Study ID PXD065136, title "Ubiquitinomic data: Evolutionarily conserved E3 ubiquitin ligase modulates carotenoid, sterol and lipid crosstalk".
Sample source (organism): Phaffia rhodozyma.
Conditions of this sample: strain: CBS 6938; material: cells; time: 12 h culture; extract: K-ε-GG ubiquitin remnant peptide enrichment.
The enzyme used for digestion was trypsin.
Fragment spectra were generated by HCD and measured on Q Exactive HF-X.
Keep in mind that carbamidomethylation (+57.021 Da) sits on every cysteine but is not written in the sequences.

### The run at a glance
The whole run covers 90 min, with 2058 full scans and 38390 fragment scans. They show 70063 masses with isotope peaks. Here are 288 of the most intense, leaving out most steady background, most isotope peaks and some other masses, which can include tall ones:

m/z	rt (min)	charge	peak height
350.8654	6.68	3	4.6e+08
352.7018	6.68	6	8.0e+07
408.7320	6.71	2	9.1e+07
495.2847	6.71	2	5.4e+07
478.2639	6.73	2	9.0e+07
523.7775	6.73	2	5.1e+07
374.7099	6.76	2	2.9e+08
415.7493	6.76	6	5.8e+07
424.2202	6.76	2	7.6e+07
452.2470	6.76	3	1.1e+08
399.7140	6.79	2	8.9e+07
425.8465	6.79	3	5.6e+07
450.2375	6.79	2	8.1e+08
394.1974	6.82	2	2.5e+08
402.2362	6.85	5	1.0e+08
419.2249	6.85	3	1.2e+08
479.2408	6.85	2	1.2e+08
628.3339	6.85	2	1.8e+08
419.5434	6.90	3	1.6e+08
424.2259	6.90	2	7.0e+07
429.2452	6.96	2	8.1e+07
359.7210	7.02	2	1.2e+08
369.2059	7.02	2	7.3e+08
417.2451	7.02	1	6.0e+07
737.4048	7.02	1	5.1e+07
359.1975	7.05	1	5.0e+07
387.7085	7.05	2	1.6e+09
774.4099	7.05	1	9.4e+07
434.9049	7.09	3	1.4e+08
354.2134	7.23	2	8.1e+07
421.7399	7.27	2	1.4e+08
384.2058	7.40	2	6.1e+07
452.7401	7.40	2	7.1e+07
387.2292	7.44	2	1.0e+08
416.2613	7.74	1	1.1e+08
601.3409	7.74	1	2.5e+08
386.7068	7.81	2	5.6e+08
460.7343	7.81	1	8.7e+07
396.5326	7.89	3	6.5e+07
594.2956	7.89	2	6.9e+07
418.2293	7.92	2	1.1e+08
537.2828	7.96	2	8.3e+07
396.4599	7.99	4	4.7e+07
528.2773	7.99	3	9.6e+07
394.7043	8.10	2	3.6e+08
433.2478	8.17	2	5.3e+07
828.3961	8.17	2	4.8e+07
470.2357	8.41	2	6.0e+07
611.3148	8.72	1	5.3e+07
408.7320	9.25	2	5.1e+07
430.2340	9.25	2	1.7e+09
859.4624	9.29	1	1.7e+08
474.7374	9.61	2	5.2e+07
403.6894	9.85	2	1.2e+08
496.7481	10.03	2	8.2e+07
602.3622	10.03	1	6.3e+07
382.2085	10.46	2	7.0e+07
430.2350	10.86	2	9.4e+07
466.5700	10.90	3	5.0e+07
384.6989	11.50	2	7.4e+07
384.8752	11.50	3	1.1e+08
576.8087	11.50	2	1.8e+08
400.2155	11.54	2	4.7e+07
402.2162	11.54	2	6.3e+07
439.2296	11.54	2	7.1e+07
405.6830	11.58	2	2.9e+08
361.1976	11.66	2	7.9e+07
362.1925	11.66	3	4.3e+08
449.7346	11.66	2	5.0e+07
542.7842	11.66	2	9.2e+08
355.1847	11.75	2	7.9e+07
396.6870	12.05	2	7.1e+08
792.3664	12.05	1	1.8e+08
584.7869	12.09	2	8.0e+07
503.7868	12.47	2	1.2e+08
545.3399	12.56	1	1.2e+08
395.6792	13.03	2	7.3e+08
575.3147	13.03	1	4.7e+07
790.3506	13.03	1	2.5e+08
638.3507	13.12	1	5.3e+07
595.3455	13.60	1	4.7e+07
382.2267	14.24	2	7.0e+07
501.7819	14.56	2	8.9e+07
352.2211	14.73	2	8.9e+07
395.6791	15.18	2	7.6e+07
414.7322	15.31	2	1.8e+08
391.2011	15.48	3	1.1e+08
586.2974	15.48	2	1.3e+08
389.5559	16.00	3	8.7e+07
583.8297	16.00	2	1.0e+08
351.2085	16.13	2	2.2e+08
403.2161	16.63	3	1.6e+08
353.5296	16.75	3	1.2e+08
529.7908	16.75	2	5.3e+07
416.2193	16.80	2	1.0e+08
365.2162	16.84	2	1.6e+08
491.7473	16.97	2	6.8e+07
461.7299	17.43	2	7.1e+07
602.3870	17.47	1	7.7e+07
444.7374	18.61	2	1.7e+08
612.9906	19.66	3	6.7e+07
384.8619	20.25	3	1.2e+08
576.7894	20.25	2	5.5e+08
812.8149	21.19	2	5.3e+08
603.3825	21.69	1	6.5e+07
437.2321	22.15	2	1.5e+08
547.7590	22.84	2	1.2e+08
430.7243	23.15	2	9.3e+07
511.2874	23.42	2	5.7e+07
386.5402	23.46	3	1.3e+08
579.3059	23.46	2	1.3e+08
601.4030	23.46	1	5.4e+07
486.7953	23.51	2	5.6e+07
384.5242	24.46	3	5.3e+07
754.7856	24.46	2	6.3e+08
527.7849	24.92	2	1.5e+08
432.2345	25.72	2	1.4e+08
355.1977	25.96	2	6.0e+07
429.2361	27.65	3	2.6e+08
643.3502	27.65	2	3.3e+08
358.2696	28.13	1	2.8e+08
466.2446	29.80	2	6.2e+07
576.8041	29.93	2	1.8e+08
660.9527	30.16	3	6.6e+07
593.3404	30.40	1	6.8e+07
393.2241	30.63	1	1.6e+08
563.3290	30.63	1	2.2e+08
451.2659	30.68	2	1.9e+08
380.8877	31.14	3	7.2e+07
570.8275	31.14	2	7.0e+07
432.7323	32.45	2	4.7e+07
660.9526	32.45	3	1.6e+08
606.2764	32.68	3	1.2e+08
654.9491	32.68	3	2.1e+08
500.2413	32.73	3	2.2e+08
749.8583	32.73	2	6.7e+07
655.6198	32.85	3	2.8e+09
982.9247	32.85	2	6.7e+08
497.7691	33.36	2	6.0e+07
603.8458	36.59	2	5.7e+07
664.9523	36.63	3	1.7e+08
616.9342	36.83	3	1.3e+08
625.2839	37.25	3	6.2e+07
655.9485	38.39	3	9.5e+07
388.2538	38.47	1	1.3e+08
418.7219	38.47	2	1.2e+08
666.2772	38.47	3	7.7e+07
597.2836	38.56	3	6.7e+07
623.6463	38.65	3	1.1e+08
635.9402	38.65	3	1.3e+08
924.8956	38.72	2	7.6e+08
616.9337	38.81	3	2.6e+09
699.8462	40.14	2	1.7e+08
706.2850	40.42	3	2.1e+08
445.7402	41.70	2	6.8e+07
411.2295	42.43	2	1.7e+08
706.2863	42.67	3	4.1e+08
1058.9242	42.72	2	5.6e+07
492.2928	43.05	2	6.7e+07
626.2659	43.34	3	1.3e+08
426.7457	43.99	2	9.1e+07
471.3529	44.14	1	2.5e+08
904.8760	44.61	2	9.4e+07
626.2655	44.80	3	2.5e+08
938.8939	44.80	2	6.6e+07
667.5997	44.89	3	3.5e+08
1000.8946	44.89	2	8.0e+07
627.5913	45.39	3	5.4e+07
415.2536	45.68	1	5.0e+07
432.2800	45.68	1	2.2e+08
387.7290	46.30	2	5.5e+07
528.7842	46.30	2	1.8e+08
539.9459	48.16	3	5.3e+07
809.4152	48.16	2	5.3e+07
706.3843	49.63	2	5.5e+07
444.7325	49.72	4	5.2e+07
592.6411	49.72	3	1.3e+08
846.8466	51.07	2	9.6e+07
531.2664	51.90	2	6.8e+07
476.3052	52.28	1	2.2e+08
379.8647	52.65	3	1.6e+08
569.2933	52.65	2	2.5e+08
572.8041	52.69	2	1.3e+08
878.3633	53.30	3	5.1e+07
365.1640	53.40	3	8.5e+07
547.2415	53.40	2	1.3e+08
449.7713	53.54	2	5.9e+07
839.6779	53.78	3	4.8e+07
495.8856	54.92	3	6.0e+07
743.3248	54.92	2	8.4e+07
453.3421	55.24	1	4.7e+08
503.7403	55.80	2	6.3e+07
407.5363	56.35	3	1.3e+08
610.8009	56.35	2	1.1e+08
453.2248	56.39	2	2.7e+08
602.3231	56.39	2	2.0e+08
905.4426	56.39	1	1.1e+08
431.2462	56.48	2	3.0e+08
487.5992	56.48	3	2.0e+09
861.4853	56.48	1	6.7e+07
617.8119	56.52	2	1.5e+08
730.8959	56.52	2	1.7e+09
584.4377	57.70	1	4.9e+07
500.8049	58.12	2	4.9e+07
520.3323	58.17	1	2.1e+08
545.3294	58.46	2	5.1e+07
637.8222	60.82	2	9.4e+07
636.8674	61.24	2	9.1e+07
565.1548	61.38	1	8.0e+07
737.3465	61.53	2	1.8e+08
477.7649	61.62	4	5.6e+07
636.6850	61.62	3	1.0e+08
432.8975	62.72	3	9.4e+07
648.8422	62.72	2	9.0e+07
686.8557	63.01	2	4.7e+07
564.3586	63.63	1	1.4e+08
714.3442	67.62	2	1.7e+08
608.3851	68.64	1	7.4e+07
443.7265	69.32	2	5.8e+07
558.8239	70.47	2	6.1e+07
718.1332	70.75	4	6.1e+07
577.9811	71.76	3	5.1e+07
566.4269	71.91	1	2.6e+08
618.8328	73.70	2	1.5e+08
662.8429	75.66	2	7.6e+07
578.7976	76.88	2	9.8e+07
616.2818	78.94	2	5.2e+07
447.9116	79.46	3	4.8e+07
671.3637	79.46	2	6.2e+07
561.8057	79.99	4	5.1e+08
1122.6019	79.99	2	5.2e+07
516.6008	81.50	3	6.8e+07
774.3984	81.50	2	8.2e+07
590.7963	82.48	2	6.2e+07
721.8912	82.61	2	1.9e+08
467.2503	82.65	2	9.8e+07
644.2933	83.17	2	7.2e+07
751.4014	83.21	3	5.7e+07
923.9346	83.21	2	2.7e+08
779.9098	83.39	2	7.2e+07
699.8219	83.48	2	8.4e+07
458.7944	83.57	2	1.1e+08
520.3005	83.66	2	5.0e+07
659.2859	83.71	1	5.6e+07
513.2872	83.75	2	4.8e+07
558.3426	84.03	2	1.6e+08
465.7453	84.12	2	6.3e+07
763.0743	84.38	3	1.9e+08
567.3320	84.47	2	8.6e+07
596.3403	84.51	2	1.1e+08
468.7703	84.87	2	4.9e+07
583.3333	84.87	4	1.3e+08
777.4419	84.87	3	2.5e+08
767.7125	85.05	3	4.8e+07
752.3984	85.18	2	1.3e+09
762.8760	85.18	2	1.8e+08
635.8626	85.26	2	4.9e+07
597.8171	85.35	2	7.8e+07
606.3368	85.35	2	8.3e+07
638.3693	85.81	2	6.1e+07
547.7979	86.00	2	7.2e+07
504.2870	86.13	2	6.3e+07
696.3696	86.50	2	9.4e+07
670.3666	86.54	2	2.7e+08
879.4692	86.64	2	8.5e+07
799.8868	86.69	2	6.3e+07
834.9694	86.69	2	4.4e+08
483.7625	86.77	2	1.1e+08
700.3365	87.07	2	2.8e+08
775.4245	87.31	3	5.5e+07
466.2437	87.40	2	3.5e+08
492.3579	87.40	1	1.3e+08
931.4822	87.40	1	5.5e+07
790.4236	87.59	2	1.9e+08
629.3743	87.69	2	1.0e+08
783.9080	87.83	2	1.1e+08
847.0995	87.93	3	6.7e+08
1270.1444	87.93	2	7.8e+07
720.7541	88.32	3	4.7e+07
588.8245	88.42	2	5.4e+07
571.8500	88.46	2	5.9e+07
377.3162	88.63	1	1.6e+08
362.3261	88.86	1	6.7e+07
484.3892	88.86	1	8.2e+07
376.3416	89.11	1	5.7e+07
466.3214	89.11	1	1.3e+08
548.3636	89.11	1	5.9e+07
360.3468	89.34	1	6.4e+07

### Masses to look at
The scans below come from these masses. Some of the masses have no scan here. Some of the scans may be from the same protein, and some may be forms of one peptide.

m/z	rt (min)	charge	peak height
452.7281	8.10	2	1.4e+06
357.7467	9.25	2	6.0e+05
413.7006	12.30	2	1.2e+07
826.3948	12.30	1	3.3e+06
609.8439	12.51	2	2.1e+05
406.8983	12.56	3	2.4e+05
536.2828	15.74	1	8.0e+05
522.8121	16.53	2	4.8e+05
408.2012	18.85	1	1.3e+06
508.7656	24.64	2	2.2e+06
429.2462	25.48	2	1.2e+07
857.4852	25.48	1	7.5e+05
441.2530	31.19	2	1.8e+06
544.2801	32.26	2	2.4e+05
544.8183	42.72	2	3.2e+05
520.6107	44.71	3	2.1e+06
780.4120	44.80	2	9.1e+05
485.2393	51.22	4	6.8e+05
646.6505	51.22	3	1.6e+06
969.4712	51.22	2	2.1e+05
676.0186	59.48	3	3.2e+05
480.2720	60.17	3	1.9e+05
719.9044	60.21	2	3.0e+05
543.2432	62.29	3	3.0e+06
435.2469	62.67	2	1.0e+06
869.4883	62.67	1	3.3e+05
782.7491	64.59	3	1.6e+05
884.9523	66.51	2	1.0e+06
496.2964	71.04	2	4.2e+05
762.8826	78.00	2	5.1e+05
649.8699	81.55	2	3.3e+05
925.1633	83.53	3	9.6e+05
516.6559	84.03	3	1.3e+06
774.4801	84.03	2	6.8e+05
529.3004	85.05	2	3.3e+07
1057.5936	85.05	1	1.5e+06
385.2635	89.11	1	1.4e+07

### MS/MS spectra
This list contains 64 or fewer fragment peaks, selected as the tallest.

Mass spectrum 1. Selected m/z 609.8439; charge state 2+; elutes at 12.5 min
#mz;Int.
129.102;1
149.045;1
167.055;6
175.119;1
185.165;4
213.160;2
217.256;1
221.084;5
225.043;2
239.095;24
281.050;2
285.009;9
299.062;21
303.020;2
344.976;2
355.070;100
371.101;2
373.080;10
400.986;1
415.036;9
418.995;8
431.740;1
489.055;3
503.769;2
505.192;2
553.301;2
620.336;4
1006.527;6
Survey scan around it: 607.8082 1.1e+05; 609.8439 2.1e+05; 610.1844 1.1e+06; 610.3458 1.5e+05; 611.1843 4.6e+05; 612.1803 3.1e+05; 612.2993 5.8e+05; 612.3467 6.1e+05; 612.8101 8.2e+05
Matches:
1. IVGSK[GG]GTTVSR (probable)
From: Vigilin (A0A0F7SKU2, Phaffia rhodozyma)
Fragment assignments: 1006.53 (y9); 185.17 (a2); 620.34 (y6); 503.77 (y9²⁺); 553.30 (y10²⁺); 213.16 (b2); 175.12 (y1); 431.74 (y7²⁺)

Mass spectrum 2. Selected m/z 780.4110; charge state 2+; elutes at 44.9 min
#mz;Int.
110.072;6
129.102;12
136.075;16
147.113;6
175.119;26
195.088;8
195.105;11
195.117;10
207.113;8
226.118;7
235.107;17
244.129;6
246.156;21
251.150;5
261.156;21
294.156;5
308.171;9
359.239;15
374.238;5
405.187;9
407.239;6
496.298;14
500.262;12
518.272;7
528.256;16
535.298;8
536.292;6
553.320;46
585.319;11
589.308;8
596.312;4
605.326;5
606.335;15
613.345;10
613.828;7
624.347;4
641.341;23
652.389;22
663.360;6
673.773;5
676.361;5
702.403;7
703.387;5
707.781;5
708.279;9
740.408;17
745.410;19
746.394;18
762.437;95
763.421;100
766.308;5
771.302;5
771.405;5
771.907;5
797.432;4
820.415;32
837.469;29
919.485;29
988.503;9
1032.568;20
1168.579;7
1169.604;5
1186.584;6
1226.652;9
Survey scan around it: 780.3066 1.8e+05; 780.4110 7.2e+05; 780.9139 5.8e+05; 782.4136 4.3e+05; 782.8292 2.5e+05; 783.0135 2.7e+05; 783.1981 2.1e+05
Matches:
1. AYVGHLVGSAGSSINK (confident)
From: Vigilin (A0A0F7SKU2, Phaffia rhodozyma)
Fragment assignments: 820.42 (y9); 919.49 (y10); 641.34 (b6); 261.16 (y2); 1032.57 (y11); 740.41 (b7); 235.11 (b2); 136.08 (immonium Y); 528.26 (b5); 500.26 (a5); 129.10 (y1-H2O); 585.32 (y12²⁺); 613.35 (a6); 308.17 (int GHL); 1226.65 (y13); 207.11 (a2); 613.83 (y13²⁺); 1168.58 (b13-H2O); 244.13 (y2-NH3); 663.36 (y14²⁺); 110.07 (immonium H); 407.24 (int VGHL); 147.11 (y1); 1186.58 (b13); 771.91 (prec-H2O²⁺ iso1); 374.24 (y3); 605.33 (y6); 294.16 (int VGH); 676.36 (y7); 771.41 (prec-H2O²⁺); 797.43 (b8)

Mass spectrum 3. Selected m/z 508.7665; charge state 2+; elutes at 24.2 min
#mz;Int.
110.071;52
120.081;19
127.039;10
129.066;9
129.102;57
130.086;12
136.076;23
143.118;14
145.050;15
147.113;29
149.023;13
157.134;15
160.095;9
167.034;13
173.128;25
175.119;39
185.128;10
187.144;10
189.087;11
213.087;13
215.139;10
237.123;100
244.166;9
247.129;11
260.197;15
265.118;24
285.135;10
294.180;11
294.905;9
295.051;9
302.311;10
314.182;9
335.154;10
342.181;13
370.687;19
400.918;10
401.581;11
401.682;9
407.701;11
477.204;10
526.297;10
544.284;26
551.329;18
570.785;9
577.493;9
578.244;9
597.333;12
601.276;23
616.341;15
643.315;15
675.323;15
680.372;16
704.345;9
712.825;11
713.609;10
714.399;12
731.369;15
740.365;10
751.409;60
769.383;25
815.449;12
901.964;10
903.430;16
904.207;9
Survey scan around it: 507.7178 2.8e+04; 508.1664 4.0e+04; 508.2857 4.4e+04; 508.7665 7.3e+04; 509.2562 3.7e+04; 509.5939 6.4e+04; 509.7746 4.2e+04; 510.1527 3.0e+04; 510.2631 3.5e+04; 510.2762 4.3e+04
Matches:
1. LAQEAEDIK (probable)
From: Vigilin (A0A0F7SKU2, Phaffia rhodozyma)
Fragment assignments: 129.10 (y1-H2O); 147.11 (y1); 157.13 (a2); 260.20 (y2); 130.09 (y1-NH3); 407.70 (y7-H2O²⁺); 185.13 (b2); 704.35 (y6)

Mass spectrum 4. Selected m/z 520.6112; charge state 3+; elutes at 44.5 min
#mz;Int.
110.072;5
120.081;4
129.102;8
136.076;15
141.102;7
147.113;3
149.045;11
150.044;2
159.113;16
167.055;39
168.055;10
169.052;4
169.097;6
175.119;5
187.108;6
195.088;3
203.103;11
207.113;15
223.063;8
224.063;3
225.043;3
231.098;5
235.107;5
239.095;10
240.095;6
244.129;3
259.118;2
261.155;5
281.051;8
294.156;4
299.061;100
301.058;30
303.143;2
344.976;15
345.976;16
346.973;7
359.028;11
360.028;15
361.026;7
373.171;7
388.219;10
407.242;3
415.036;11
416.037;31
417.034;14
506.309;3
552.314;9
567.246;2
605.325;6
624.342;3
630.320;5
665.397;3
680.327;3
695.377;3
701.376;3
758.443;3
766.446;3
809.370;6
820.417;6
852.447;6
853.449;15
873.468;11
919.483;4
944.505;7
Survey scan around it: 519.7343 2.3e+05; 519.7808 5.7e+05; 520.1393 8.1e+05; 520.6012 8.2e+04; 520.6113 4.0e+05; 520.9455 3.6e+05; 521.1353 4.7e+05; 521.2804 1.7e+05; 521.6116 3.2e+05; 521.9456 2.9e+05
Same neutral mass as scan 2, in a different charge state and at about the same time. Recurring here: scan 2's b2, y1, y2, y6, y9 and y10.
Matches:
1. AYVGHLVGSAGSSINK (probable)
From: Vigilin (A0A0F7SKU2, Phaffia rhodozyma)
Fragment assignments: 136.08 (immonium Y); 207.11 (a2); 129.10 (y1-H2O); 820.42 (y9); 605.33 (y6); 235.11 (b2); 261.16 (y2); 110.07 (immonium H); 919.48 (y10); 147.11 (y1); 244.13 (y2-NH3)

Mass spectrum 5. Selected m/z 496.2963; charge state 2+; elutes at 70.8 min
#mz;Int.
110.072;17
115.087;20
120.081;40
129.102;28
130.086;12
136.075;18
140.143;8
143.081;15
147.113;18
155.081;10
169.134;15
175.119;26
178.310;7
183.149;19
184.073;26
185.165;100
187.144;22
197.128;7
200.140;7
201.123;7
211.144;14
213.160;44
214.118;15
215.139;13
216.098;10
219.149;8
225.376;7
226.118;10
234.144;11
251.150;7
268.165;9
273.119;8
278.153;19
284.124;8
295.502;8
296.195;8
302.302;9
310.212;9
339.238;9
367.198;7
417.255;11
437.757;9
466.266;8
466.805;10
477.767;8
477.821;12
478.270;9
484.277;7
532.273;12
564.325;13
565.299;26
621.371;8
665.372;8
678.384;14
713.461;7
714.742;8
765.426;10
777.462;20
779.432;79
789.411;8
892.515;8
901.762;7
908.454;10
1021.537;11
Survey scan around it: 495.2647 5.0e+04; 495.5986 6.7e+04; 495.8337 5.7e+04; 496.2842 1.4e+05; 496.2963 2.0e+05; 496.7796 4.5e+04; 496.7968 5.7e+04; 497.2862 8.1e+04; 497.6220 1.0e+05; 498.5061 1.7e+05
Matches:
1. VLTLSTVMK (confident)
From: Vigilin (A0A0F7SKU2, Phaffia rhodozyma)
Fragment assignments: 185.17 (a2); 779.43 (y7); 213.16 (b2); 129.10 (y1-H2O); 565.30 (y5); 278.15 (y2); 147.11 (y1); 678.38 (y6); 130.09 (y1-NH3); 478.27 (y4); 437.76 (y8-H2O²⁺); 892.52 (y8); 296.20 (b3-H2O)

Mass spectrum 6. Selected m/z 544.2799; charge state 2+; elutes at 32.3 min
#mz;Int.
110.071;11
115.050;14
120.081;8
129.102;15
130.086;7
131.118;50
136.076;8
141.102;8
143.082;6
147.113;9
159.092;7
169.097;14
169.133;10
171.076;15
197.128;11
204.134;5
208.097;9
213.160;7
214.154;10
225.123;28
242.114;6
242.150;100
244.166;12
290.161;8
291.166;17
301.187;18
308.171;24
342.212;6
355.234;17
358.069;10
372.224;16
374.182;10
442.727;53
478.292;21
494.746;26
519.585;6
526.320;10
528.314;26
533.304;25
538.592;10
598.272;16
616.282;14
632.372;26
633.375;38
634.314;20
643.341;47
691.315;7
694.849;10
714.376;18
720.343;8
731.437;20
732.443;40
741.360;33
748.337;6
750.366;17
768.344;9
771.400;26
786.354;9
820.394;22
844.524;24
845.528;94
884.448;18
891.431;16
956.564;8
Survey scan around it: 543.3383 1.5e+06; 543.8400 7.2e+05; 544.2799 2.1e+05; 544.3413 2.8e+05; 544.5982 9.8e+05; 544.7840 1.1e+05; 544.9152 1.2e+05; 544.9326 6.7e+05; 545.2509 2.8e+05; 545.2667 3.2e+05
Matches:
1. VPAWGSGNATK (probable)
From: Vigilin (A0A0F7SKU2, Phaffia rhodozyma)
Fragment assignments: 494.75 (y10²⁺); 820.39 (y8); 634.31 (y7); 301.19 (y3-H2O); 891.43 (y9); 129.10 (y1-H2O); 197.13 (b2); 169.13 (a2); 147.11 (y1); 130.09 (y1-NH3); 159.09 (immonium W)

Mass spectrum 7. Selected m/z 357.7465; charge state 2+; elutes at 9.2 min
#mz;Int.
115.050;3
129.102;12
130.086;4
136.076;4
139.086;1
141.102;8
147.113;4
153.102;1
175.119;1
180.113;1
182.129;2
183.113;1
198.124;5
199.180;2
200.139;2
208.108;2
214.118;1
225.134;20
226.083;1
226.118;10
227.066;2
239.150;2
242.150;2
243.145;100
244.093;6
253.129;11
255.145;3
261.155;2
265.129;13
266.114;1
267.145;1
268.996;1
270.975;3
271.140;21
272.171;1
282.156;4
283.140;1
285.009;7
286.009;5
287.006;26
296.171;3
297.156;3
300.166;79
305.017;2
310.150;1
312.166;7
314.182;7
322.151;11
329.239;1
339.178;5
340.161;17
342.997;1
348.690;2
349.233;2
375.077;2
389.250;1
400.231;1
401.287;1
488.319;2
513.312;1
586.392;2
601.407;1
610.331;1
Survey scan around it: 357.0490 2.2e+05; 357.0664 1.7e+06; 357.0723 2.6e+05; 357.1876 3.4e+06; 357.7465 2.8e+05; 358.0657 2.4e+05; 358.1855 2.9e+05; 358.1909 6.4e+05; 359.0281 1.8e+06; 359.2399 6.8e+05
Matches:
1. KAILAAK (possible)
2. LIKVGGK (unlikely)
More than one peptide fits the precursor and some of the fragments.
From: Vigilin (A0A0F7SKU2, Phaffia rhodozyma), if the peptide is right
Fragment assignments (top candidate): 129.10 (y1-H2O); 130.09 (y1-NH3); 147.11 (y1); 200.14 (b2); 586.39 (y6); 349.23 (prec-NH3²⁺); 182.13 (b2-H2O); 183.11 (b2-NH3)

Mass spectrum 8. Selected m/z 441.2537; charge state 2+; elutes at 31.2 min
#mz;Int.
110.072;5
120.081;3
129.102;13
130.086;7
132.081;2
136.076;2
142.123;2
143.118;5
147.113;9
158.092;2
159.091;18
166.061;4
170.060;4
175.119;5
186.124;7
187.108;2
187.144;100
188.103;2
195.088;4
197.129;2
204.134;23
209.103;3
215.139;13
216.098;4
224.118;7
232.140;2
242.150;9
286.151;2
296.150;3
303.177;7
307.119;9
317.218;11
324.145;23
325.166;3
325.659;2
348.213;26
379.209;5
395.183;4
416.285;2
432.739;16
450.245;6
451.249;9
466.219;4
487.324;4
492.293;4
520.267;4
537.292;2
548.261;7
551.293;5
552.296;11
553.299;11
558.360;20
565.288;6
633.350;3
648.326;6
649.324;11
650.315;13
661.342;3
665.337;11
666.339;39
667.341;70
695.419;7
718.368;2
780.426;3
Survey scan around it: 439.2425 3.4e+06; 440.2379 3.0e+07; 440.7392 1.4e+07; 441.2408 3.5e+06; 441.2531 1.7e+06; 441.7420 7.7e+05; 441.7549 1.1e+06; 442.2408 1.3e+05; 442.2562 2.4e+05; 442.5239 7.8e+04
Matches:
1. WHAAVIGK (confident)
From: Vigilin (A0A0F7SKU2, Phaffia rhodozyma)
Fragment assignments: 348.21 (y7²⁺); 324.15 (b2); 204.13 (y2); 558.36 (y6); 159.09 (immonium W); 432.74 (prec-NH3²⁺); 129.10 (y1-H2O); 317.22 (y3); 242.15 (int AAV); 147.11 (y1); 130.09 (y1-NH3); 695.42 (y7); 186.12 (y2-H2O); 565.29 (b5); 379.21 (int HAAV); 110.07 (immonium H); 395.18 (b3); 487.32 (y5); 466.22 (b4); 296.15 (a2); 187.11 (y2-NH3); 537.29 (a5); 416.29 (y4)

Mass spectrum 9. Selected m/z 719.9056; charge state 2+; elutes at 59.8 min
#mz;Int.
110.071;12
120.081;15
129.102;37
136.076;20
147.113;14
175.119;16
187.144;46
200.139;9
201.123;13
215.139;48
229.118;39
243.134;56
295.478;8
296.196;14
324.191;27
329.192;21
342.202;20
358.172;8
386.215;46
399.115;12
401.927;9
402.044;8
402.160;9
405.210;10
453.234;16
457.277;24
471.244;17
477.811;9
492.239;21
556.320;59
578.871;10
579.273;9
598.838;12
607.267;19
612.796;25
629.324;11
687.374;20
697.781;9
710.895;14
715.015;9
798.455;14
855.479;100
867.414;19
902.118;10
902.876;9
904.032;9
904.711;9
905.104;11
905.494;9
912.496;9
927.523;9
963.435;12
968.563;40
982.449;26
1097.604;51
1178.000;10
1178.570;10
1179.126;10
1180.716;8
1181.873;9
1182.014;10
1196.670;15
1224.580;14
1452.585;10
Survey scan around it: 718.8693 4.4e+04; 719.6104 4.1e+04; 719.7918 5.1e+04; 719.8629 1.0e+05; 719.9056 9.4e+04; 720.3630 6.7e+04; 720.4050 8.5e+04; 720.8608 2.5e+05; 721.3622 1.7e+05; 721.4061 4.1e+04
Matches:
1. ELVELGK[GG]GLGPGR (confident)
From: Vigilin (A0A0F7SKU2, Phaffia rhodozyma)
Fragment assignments: 855.48 (y8); 556.32 (y6); 243.13 (b2); 1097.60 (y10); 215.14 (a2); 386.22 (y4); 968.56 (y9); 229.12 (int VE); 324.19 (b3-H2O); 329.19 (y3); 342.20 (b3); 471.24 (b4); 453.23 (b4-H2O); 175.12 (y1); 1196.67 (y11); 710.90 (prec-H2O²⁺); 798.46 (y7); 201.12 (int VE-CO); 598.84 (y11²⁺)

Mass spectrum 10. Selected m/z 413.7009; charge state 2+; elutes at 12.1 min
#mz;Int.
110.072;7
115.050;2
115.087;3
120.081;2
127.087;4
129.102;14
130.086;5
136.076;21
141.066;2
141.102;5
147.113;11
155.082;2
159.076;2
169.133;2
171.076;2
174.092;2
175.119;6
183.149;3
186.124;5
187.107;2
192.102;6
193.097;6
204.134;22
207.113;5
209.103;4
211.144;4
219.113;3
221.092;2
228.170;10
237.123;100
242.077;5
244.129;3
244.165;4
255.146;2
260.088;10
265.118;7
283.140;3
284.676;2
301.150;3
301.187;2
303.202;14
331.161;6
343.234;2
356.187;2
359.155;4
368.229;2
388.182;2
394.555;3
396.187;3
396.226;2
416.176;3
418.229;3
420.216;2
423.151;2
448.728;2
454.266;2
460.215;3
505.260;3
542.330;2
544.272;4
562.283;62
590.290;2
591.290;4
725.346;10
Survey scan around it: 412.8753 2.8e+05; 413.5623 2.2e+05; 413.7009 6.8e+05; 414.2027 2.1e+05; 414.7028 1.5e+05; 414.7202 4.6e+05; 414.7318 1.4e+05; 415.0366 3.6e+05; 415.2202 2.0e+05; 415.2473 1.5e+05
Matches:
1. TYGSDVGK (confident)
From: Vigilin (A0A0F7SKU2, Phaffia rhodozyma)
Fragment assignments: 237.12 (a2); 562.28 (y6); 204.13 (y2); 136.08 (immonium Y); 129.10 (y1-H2O); 303.20 (y3); 147.11 (y1); 725.35 (y7); 260.09 (int GSD); 265.12 (b2); 193.10 (int YG-CO); 130.09 (y1-NH3); 242.08 (int GSD-H2O); 186.12 (y2-H2O); 544.27 (y6-H2O); 359.16 (int GSDV); 505.26 (y5); 244.13 (y5-H2O²⁺); 418.23 (y4); 187.11 (y2-NH3); 423.15 (int YGSD); 221.09 (int YG)

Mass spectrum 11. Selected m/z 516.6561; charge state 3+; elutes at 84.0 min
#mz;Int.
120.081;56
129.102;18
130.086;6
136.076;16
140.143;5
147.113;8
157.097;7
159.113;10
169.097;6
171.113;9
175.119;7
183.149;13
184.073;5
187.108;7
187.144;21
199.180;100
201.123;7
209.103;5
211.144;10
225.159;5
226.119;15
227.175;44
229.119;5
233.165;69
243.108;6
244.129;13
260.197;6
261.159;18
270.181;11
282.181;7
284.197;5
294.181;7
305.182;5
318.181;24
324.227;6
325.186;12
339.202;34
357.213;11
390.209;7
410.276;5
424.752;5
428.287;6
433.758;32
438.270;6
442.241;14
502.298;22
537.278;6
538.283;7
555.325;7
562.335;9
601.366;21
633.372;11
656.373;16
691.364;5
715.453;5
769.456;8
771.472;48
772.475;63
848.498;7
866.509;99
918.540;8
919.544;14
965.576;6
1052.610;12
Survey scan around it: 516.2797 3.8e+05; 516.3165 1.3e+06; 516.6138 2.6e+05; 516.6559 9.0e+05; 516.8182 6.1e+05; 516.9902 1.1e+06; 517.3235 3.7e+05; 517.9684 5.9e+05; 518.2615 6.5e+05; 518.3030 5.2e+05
Matches:
1. IILGVSVPLTLHASK (confident)
From: Vigilin (A0A0F7SKU2, Phaffia rhodozyma)
Fragment assignments: 199.18 (a2); 866.51 (y8); 227.18 (b2); 433.76 (y8²⁺); 129.10 (y1-H2O); 656.37 (y6); 226.12 (int GVS-H2O); 442.24 (y4); 244.13 (int GVS); 1052.61 (y10); 270.18 (int LGV); 357.21 (int LGVS); 633.37 (int PLTLHA); 562.34 (int PLTLH); 769.46 (y7); 147.11 (y1); 848.50 (y8-H2O); 555.33 (y5); 965.58 (y9); 130.09 (y1-NH3); 424.75 (y8-H2O²⁺); 284.20 (int ILG); 305.18 (y3)
Likely co-fragmented peptide: LFGLVGNALK, charge 2, m/z 516.32; its peaks: 260.20 (y2); 261.16 (b2); 318.18 (b3); 502.30 (y5); 601.37 (y6); 771.47 (y8); 918.54 (y9)

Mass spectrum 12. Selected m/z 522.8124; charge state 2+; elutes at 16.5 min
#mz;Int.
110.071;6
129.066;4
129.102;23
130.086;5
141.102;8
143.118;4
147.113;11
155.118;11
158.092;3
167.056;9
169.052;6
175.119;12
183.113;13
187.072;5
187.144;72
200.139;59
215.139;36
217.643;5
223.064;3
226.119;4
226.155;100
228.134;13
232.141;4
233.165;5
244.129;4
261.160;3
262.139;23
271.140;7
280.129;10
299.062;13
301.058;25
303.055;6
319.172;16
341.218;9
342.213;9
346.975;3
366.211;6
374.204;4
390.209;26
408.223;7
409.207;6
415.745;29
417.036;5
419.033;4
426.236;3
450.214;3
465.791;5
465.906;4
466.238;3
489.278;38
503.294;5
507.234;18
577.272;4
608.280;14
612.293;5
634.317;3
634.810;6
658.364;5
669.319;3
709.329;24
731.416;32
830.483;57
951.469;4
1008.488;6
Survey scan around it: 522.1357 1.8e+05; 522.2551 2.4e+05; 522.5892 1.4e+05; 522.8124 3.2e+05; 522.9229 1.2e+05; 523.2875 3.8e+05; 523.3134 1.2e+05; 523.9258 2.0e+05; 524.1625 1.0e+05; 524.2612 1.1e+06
Matches:
1. TIVK[GG]VAGSR (confident)
From: Vigilin (A0A0F7SKU2, Phaffia rhodozyma)
Fragment assignments: 187.14 (a2); 830.48 (y7); 489.28 (y5); 215.14 (b2); 731.42 (y6); 415.75 (y7²⁺); 390.21 (y4); 319.17 (y3); 228.13 (int VAG); 175.12 (y1); 366.21 (y6²⁺); 158.09 (y1-NH3)

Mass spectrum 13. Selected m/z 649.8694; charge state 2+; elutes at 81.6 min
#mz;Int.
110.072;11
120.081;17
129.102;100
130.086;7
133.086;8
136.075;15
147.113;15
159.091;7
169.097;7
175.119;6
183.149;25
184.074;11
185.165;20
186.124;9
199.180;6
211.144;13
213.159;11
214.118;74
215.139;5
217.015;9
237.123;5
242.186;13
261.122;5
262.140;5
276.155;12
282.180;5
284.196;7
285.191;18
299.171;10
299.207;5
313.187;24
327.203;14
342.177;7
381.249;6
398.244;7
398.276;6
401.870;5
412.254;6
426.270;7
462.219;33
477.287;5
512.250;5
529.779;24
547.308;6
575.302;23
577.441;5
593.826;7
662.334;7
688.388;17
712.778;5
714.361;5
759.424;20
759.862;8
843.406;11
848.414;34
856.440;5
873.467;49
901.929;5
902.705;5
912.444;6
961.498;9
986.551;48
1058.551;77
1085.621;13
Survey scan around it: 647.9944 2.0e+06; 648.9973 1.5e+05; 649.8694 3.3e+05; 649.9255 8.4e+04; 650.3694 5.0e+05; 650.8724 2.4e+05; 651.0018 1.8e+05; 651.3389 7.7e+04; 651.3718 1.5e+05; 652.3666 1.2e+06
Matches:
1. GGVVLNALIGEEK (confident)
From: Vigilin (A0A0F7SKU2, Phaffia rhodozyma)
Fragment assignments: 129.10 (y1-H2O); 214.12 (b3); 873.47 (y8); 986.55 (y9); 462.22 (y4); 313.19 (b4); 575.30 (y5); 759.42 (y7); 285.19 (a4); 688.39 (y6); 147.11 (y1); 327.20 (int VLN); 1085.62 (y10); 276.16 (y2); 299.17 (int LNA); 186.12 (a3); 284.20 (int LIG); 130.09 (y1-NH3); 426.27 (b5); 412.25 (int LNAL); 398.28 (a5); 856.44 (y8-NH3)

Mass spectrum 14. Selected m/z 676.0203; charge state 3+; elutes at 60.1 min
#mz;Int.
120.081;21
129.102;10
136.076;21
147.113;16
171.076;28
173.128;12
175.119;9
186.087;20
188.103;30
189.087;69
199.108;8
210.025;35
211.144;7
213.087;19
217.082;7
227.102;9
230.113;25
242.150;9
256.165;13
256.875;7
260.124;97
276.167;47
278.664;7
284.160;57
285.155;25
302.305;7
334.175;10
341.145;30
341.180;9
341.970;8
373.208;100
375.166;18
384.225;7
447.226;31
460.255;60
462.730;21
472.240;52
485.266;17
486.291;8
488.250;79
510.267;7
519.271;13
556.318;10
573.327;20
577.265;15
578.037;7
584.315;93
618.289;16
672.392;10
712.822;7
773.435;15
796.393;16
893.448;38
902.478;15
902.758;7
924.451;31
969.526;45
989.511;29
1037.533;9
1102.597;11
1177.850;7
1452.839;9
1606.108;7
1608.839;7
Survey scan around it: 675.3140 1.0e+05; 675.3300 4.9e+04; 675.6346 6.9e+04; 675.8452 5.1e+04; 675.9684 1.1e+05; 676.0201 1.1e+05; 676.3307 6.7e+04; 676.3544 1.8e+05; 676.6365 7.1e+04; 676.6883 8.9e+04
Matches:
1. TRTPQPDQLSETVSIPEK (confident)
From: Vigilin (A0A0F7SKU2, Phaffia rhodozyma)
Fragment assignments: 373.21 (y3); 584.32 (b5); 924.45 (b8); 341.15 (int QPD); 989.51 (y9); 462.73 (b8²⁺); 573.33 (y5); 796.39 (b7); 147.11 (y1); 902.48 (y8); 773.44 (y7); 519.27 (b9²⁺); 1102.60 (y10); 129.10 (y1-H2O); 672.39 (y6); 556.32 (a5); 1037.53 (b9); 486.29 (y4); 510.27 (b9-H2O²⁺)

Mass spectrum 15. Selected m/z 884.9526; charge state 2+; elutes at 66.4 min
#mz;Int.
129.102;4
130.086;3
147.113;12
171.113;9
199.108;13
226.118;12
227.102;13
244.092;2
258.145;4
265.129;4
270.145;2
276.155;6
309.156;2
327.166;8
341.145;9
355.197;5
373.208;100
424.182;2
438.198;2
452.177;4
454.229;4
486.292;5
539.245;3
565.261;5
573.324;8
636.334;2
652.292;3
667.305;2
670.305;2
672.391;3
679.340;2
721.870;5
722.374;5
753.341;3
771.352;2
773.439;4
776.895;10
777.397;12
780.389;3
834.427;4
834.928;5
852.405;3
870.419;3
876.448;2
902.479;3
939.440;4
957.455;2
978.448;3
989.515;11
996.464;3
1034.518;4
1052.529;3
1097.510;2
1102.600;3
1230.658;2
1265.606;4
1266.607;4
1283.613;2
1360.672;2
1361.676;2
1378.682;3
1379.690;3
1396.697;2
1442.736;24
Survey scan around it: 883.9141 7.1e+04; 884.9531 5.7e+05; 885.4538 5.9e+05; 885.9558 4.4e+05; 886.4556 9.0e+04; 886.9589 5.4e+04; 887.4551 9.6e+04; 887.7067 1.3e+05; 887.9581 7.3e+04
Relative to scan 14, the neutral mass is about 257.15 Da lighter. Recurring here: scan 14's y3, y4, y5, y6, y7, y8, y9 and y10. Shifted by that mass: that scan's b5 to 327.17 (b3 here), b7 to 539.25 (b5 here), b8 to 667.31 (b6 here), b9 to 780.39 (b7 here).
Matches:
1. TPQPDQLSETVSIPEK (confident)
From: Vigilin (A0A0F7SKU2, Phaffia rhodozyma)
Fragment assignments: 373.21 (y3); 1442.74 (y13); 199.11 (b2); 227.10 (int PE); 147.11 (y1); 777.40 (y14-H2O²⁺ iso1); 226.12 (int PQ); 989.52 (y9); 776.90 (y14-H2O²⁺); 171.11 (a2); 341.15 (int QPD); 573.32 (y5); 327.17 (b3); 276.16 (y2); 722.37 (y13²⁺ iso1); 355.20 (y3-H2O); 834.93 (y15²⁺ iso1); 721.87 (y13²⁺); 486.29 (y4); 773.44 (y7); 454.23 (int PDQL); 129.10 (y1-H2O); 1266.61 (b12-H2O iso1); 1265.61 (b12-H2O); 258.15 (y2-H2O); 834.43 (y15²⁺); 130.09 (y1-NH3); 539.25 (b5); 1102.60 (y10); 780.39 (b7); 902.48 (y8); 996.46 (b9); 1379.69 (b13-H2O iso1); 978.45 (b9-H2O); 1378.68 (b13-H2O); 672.39 (y6); 670.31 (int PDQLSE); 1097.51 (b10); 679.34 (int PQPDQL); 244.09 (int DQ); 1396.70 (b13); 309.16 (b3-H2O); 438.20 (int PQPD); 1230.66 (y11); 1283.61 (b12); 667.31 (b6)

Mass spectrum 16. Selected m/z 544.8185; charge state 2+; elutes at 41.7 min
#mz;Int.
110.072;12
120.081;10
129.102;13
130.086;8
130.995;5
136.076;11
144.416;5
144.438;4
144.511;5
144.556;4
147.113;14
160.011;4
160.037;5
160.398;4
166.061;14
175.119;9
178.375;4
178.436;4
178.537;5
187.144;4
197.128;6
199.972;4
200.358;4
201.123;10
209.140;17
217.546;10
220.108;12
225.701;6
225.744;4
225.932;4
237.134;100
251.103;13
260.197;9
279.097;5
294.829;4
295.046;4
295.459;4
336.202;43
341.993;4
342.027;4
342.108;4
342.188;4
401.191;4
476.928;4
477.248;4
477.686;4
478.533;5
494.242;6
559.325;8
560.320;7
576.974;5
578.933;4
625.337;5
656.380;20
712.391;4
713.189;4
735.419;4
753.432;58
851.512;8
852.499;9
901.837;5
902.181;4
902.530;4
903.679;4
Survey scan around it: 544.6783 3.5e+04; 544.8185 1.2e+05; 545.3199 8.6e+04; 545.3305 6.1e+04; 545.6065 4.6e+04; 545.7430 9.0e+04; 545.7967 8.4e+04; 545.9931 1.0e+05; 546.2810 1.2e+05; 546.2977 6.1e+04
Matches:
1. VHVPPPAMLK (confident)
From: Vigilin (A0A0F7SKU2, Phaffia rhodozyma)
Fragment assignments: 237.13 (b2); 753.43 (y7); 336.20 (b3); 656.38 (y6); 209.14 (a2); 147.11 (y1); 129.10 (y1-H2O); 110.07 (immonium H); 852.50 (y8); 260.20 (y2); 559.33 (y5); 130.09 (y1-NH3); 494.24 (int PPPAM); 197.13 (int VP)

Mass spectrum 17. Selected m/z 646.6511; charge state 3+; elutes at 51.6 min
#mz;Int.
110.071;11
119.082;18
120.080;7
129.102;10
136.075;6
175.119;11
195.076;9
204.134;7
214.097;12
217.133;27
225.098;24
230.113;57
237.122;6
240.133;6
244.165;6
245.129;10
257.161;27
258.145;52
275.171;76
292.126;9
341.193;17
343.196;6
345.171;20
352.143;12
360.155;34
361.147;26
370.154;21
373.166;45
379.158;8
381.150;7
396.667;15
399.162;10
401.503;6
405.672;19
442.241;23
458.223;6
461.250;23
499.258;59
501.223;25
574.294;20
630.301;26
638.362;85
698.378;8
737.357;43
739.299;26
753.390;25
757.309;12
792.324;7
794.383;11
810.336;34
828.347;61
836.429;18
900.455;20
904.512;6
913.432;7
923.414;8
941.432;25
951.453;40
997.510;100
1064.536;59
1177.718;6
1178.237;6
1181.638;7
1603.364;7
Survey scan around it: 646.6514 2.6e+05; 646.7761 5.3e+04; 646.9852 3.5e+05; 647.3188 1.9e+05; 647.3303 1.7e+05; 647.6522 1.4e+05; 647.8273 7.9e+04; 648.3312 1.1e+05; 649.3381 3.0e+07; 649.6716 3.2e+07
Matches:
1. SHSSPSSSALPFDPVTHGK (confident)
From: Vigilin (A0A0F7SKU2, Phaffia rhodozyma)
Fragment assignments: 997.51 (y9); 638.36 (y6); 828.35 (b9); 499.26 (y9²⁺); 810.34 (b9-H2O); 360.16 (int PFD); 217.13 (int PF-CO); 739.30 (b8-H2O); 753.39 (y7); 941.43 (b10); 225.10 (b2); 442.24 (y4); 370.15 (b8-H2O²⁺); 900.46 (y8); 405.67 (b9-H2O²⁺); 341.19 (y3); 757.31 (b8); 110.07 (immonium H); 245.13 (int PF); 399.16 (b4); 129.10 (y1-H2O); 292.13 (b6²⁺); 923.41 (b10-H2O); 379.16 (b8²⁺); 1181.64 (y11); 120.08 (immonium F); 204.13 (y2); 381.15 (b4-H2O); 913.43 (a10)

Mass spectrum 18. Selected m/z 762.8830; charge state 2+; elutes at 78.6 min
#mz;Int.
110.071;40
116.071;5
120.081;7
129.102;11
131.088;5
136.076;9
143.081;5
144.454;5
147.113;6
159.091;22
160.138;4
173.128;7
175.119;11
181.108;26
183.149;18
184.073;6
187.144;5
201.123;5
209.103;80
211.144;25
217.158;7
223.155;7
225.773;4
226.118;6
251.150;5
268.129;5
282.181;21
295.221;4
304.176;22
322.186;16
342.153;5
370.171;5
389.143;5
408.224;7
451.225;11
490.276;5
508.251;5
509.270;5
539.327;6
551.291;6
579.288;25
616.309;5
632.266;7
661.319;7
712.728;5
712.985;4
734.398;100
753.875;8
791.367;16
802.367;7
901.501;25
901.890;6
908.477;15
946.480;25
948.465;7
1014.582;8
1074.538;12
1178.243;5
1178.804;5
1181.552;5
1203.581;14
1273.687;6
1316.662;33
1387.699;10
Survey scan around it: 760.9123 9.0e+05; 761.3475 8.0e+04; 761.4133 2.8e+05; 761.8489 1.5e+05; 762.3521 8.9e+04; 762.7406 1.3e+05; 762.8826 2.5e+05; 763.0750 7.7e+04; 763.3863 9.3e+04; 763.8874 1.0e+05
Matches:
1. HALEGAPDPFPAFR (confident)
From: Vigilin (A0A0F7SKU2, Phaffia rhodozyma)
Fragment assignments: 734.40 (y6); 209.10 (b2); 110.07 (immonium H); 1316.66 (y12); 181.11 (a2); 579.29 (b6); 946.48 (y8); 304.18 (b3-H2O); 322.19 (b3); 791.37 (b8); 1203.58 (b12); 1074.54 (y10); 451.23 (b4); 175.12 (y1); 1387.70 (y13); 753.88 (prec-H2O²⁺); 120.08 (immonium F); 551.29 (a6); 226.12 (int GAP); 490.28 (y4); 508.25 (b5)

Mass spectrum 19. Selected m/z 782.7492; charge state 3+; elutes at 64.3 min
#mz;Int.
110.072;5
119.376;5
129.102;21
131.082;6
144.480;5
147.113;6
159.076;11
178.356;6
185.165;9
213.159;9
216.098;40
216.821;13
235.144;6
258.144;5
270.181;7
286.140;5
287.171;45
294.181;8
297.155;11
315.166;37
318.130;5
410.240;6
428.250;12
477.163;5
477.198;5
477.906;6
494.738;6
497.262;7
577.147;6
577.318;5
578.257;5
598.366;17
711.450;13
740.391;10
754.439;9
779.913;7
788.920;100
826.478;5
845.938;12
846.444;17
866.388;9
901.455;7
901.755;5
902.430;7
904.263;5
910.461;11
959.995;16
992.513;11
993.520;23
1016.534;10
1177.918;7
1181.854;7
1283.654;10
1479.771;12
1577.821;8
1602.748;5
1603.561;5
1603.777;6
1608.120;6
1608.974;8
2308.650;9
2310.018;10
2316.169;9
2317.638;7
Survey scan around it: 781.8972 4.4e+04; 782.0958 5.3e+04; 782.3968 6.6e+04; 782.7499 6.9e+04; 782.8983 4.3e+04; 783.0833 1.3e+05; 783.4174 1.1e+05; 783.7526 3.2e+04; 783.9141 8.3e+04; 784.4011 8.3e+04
Matches:
1. SAGVIVENPPVAEQEDLPRPTK (confident)
From: Vigilin (A0A0F7SKU2, Phaffia rhodozyma)
Fragment assignments: 788.92 (y14²⁺); 287.17 (a4); 216.10 (b3); 315.17 (b4); 129.10 (y1-H2O); 598.37 (y5); 846.44 (y15²⁺ iso1); 960.00 (y17²⁺); 711.45 (y6); 845.94 (y15²⁺); 428.25 (b5); 1479.77 (y13); 910.46 (y16²⁺); 992.51 (b19-H2O²⁺); 297.16 (b4-H2O); 159.08 (b2); 740.39 (y13²⁺); 1283.65 (y11); 1016.53 (y18²⁺); 185.17 (int VI-CO); 213.16 (int VI); 294.18 (int PPV); 779.91 (y14-H2O²⁺); 901.46 (y16-H2O²⁺); 270.18 (int GVI); 410.24 (b5-H2O); 147.11 (y1); 131.08 (a2); 826.48 (y7)

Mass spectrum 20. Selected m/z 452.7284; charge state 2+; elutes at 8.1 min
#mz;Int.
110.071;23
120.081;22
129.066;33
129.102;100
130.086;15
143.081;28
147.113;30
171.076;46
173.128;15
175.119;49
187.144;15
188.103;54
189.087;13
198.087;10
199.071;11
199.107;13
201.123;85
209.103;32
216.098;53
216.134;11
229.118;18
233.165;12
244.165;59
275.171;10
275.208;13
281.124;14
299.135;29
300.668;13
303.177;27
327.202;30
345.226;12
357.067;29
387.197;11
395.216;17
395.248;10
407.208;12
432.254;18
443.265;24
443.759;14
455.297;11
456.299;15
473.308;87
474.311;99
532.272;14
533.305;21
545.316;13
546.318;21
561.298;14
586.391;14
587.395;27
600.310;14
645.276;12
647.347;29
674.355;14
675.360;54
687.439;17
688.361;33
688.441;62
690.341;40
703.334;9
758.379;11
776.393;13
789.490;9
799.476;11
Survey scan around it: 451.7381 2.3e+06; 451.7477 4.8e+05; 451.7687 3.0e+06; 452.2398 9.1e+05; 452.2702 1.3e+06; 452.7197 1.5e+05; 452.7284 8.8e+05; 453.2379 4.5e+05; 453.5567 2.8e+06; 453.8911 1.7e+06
Matches:
1. GAENTSAVR (probable)
From: Vigilin (A0A0F7SKU2, Phaffia rhodozyma)
Fragment assignments: 175.12 (y1); 129.07 (b2); 647.35 (y6); 533.31 (y5); 432.25 (y4); 776.39 (y7); 345.23 (y3); 758.38 (y7-H2O)

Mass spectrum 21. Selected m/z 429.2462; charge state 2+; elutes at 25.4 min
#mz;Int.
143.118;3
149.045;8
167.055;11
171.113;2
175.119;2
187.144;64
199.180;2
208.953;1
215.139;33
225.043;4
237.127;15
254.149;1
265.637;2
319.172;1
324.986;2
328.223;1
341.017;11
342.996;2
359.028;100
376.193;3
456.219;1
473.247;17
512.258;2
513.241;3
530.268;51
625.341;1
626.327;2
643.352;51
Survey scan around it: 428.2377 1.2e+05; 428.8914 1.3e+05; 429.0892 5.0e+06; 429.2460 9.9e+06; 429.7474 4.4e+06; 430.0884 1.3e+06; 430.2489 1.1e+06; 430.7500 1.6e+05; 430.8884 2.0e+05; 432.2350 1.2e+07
Matches:
1. TLIGPGGSR (confident)
From: Vigilin (A0A0F7SKU2, Phaffia rhodozyma)
Fragment assignments: 187.14 (a2); 530.27 (y6); 643.35 (y7); 215.14 (b2); 473.25 (y5); 237.13 (y5²⁺); 376.19 (y4); 513.24 (y6-NH3); 143.12 (int IG-CO); 265.64 (y6²⁺); 175.12 (y1); 512.26 (y6-H2O); 626.33 (y7-NH3); 171.11 (int IG); 456.22 (y5-NH3); 328.22 (b3); 319.17 (y3); 625.34 (y7-H2O)

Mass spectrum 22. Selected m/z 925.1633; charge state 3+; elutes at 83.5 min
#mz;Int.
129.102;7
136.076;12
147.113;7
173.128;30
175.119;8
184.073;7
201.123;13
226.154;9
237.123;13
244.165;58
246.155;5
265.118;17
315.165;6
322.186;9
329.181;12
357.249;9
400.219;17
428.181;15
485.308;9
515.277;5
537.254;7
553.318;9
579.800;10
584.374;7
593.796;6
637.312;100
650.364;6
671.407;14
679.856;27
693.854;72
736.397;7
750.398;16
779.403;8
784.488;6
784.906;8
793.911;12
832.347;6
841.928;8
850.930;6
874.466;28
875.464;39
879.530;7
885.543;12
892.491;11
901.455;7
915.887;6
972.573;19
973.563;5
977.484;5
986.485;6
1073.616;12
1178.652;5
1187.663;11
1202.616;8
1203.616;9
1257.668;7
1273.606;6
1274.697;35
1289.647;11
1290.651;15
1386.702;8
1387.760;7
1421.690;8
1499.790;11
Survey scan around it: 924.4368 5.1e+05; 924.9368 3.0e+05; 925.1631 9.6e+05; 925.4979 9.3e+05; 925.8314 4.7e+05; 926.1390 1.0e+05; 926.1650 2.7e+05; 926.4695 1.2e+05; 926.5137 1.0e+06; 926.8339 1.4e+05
Matches:
1. TVQAIHEIHEDLISNTSTLSVQIPK (confident)
From: Vigilin (A0A0F7SKU2, Phaffia rhodozyma)
Fragment assignments: 637.31 (b11²⁺); 693.85 (b12²⁺); 244.17 (y2); 875.46 (b8-NH3); 1274.70 (y12); 173.13 (a2); 972.57 (y9); 400.22 (b4); 750.40 (b13²⁺); 671.41 (y6); 201.12 (b2); 1073.62 (y10); 885.54 (y8); 329.18 (b3); 793.91 (b14²⁺); 1187.66 (y11); 892.49 (b8); 1499.79 (b13); 579.80 (b10²⁺); 226.15 (y2-H2O); 322.19 (int AIH); 485.31 (y4); 357.25 (y3); 784.91 (b14-H2O²⁺); 1386.70 (b12); 841.93 (b15-H2O²⁺); 779.40 (b7); 1257.67 (y12-NH3); 901.46 (b16²⁺); 147.11 (y1); 129.10 (y1-H2O); 584.37 (y5); 986.49 (b18-H2O²⁺); 650.36 (b6); 315.17 (int ISN); 784.49 (y7); 850.93 (b15²⁺); 1273.61 (b11); 515.28 (b9²⁺)

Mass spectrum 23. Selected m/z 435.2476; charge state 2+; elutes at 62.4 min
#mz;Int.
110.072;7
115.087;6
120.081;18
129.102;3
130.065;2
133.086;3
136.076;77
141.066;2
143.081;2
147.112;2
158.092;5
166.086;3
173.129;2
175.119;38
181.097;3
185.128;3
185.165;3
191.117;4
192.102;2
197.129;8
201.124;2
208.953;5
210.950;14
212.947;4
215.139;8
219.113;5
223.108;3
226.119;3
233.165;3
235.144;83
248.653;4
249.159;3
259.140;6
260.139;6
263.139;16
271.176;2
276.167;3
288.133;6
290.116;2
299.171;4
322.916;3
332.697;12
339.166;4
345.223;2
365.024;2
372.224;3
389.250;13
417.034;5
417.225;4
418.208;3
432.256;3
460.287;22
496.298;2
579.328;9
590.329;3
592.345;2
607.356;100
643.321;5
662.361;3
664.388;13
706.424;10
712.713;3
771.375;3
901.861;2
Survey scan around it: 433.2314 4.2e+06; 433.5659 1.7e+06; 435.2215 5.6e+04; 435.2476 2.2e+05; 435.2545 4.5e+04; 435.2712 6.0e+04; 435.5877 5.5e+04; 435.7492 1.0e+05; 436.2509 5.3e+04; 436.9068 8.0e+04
Matches:
1. YVFAITR (confident)
From: Vigilin (A0A0F7SKU2, Phaffia rhodozyma)
Fragment assignments: 607.36 (y5); 235.14 (a2); 136.08 (immonium Y); 175.12 (y1); 460.29 (y4); 120.08 (immonium F); 263.14 (b2); 389.25 (y3); 706.42 (y6); 215.14 (int IT); 197.13 (int IT-H2O); 259.14 (y2-NH3); 219.11 (int FA); 158.09 (y1-NH3); 191.12 (int FA-CO); 276.17 (y2); 185.13 (int AI); 590.33 (y5-NH3); 372.22 (y3-NH3)

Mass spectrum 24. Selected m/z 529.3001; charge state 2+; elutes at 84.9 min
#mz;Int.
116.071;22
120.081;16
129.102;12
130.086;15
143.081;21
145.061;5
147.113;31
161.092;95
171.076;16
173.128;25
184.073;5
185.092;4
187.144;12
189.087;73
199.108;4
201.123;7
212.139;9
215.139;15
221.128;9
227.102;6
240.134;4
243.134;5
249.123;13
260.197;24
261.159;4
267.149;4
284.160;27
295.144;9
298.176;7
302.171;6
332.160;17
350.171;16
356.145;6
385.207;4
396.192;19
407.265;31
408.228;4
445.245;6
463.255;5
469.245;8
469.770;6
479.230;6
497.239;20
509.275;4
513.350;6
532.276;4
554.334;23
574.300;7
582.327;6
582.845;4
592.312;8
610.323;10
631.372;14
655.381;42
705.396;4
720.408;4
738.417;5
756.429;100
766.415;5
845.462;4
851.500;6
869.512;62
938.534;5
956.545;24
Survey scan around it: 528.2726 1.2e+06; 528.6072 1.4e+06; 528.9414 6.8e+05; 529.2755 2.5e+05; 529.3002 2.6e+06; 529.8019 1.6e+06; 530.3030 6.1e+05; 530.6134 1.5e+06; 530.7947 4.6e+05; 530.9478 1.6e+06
Matches:
1. TSLTTFFIK (confident)
From: Vigilin (A0A0F7SKU2, Phaffia rhodozyma)
Fragment assignments: 756.43 (y6); 161.09 (a2); 189.09 (b2); 869.51 (y7); 655.38 (y5); 147.11 (y1); 407.27 (y3); 284.16 (b3-H2O); 173.13 (int SL-CO); 260.20 (y2); 956.55 (y8); 554.33 (y4); 497.24 (int TTFF); 396.19 (int TFF); 332.16 (int TTF-H2O); 171.08 (b2-H2O); 350.17 (int TTF); 120.08 (immonium F); 215.14 (int LT); 130.09 (y1-NH3); 249.12 (int TF); 187.14 (int LT-CO); 129.10 (y1-H2O); 221.13 (int TF-CO); 295.14 (int FF); 201.12 (int SL); 469.77 (y8-H2O²⁺); 851.50 (y7-H2O); 302.17 (b3); 938.53 (y8-H2O); 463.26 (int LTTF); 738.42 (y6-H2O); 408.23 (int FFI); 385.21 (b4-H2O); 267.15 (int FF-CO); 261.16 (int FI); 509.28 (int TFFI)

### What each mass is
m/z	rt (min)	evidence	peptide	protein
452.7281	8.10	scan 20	GAENTSAVR	Vigilin (A0A0F7SKU2)
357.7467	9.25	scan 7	KAILAAK (uncertain)	Vigilin (A0A0F7SKU2), if the peptide is right
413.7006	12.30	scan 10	TYGSDVGK	Vigilin (A0A0F7SKU2)
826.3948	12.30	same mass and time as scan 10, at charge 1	TYGSDVGK	Vigilin (A0A0F7SKU2)
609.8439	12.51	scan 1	IVGSK[GG]GTTVSR	Vigilin (A0A0F7SKU2)
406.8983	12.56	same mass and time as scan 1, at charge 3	IVGSK[GG]GTTVSR	Vigilin (A0A0F7SKU2)
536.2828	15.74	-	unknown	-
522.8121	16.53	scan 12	TIVK[GG]VAGSR	Vigilin (A0A0F7SKU2)
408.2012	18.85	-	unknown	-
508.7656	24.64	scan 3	LAQEAEDIK	Vigilin (A0A0F7SKU2)
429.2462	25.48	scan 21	TLIGPGGSR	Vigilin (A0A0F7SKU2)
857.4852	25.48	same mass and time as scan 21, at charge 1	TLIGPGGSR	Vigilin (A0A0F7SKU2)
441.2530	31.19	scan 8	WHAAVIGK	Vigilin (A0A0F7SKU2)
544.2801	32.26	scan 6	VPAWGSGNATK	Vigilin (A0A0F7SKU2)
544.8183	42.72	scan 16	VHVPPPAMLK	Vigilin (A0A0F7SKU2)
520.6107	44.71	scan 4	AYVGHLVGSAGSSINK	Vigilin (A0A0F7SKU2)
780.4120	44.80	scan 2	AYVGHLVGSAGSSINK	Vigilin (A0A0F7SKU2)
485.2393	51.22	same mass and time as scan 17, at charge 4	SHSSPSSSALPFDPVTHGK	Vigilin (A0A0F7SKU2)
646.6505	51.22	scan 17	SHSSPSSSALPFDPVTHGK	Vigilin (A0A0F7SKU2)
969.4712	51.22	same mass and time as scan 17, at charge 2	SHSSPSSSALPFDPVTHGK	Vigilin (A0A0F7SKU2)
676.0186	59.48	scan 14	TRTPQPDQLSETVSIPEK	Vigilin (A0A0F7SKU2)
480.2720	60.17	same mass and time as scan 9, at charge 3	ELVELGK[GG]GLGPGR	Vigilin (A0A0F7SKU2)
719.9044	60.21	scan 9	ELVELGK[GG]GLGPGR	Vigilin (A0A0F7SKU2)
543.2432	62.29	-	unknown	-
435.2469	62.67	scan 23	YVFAITR	Vigilin (A0A0F7SKU2)
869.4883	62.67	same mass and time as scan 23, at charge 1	YVFAITR	Vigilin (A0A0F7SKU2)
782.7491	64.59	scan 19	SAGVIVENPPVAEQEDLPRPTK	Vigilin (A0A0F7SKU2)
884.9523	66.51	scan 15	TPQPDQLSETVSIPEK	Vigilin (A0A0F7SKU2)
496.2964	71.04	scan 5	VLTLSTVMK	Vigilin (A0A0F7SKU2)
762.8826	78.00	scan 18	HALEGAPDPFPAFR	Vigilin (A0A0F7SKU2)
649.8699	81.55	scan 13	GGVVLNALIGEEK	Vigilin (A0A0F7SKU2)
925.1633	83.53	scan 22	TVQAIHEIHEDLISNTSTLSVQIPK	Vigilin (A0A0F7SKU2)
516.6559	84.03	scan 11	IILGVSVPLTLHASK	Vigilin (A0A0F7SKU2)
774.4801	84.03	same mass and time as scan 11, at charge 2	IILGVSVPLTLHASK	Vigilin (A0A0F7SKU2)
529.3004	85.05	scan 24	TSLTTFFIK	Vigilin (A0A0F7SKU2)
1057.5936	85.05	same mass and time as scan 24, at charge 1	TSLTTFFIK	Vigilin (A0A0F7SKU2)
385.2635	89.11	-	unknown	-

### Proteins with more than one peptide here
- Scans 1, 2, 3, 4, 5, 6, 8, 9, 10, 11, 12, 13, 14, 15, 16, 17, 18, 19, 20, 21, 22, 23 and 24: 22 peptides of Vigilin (A0A0F7SKU2, Phaffia rhodozyma). These scans cover residues 13-26, 69-79, 108-116, 134-142, 288-295, 299-308, 356-380, 450-468, 523-535, 622-630, 640-660, 718-733, 957-965, 991-999, 1025-1039, 1085-1093, 1114-1138, 1147-1168 and 1269-1279 of its 1324 residues. Scan 7 may belong here too.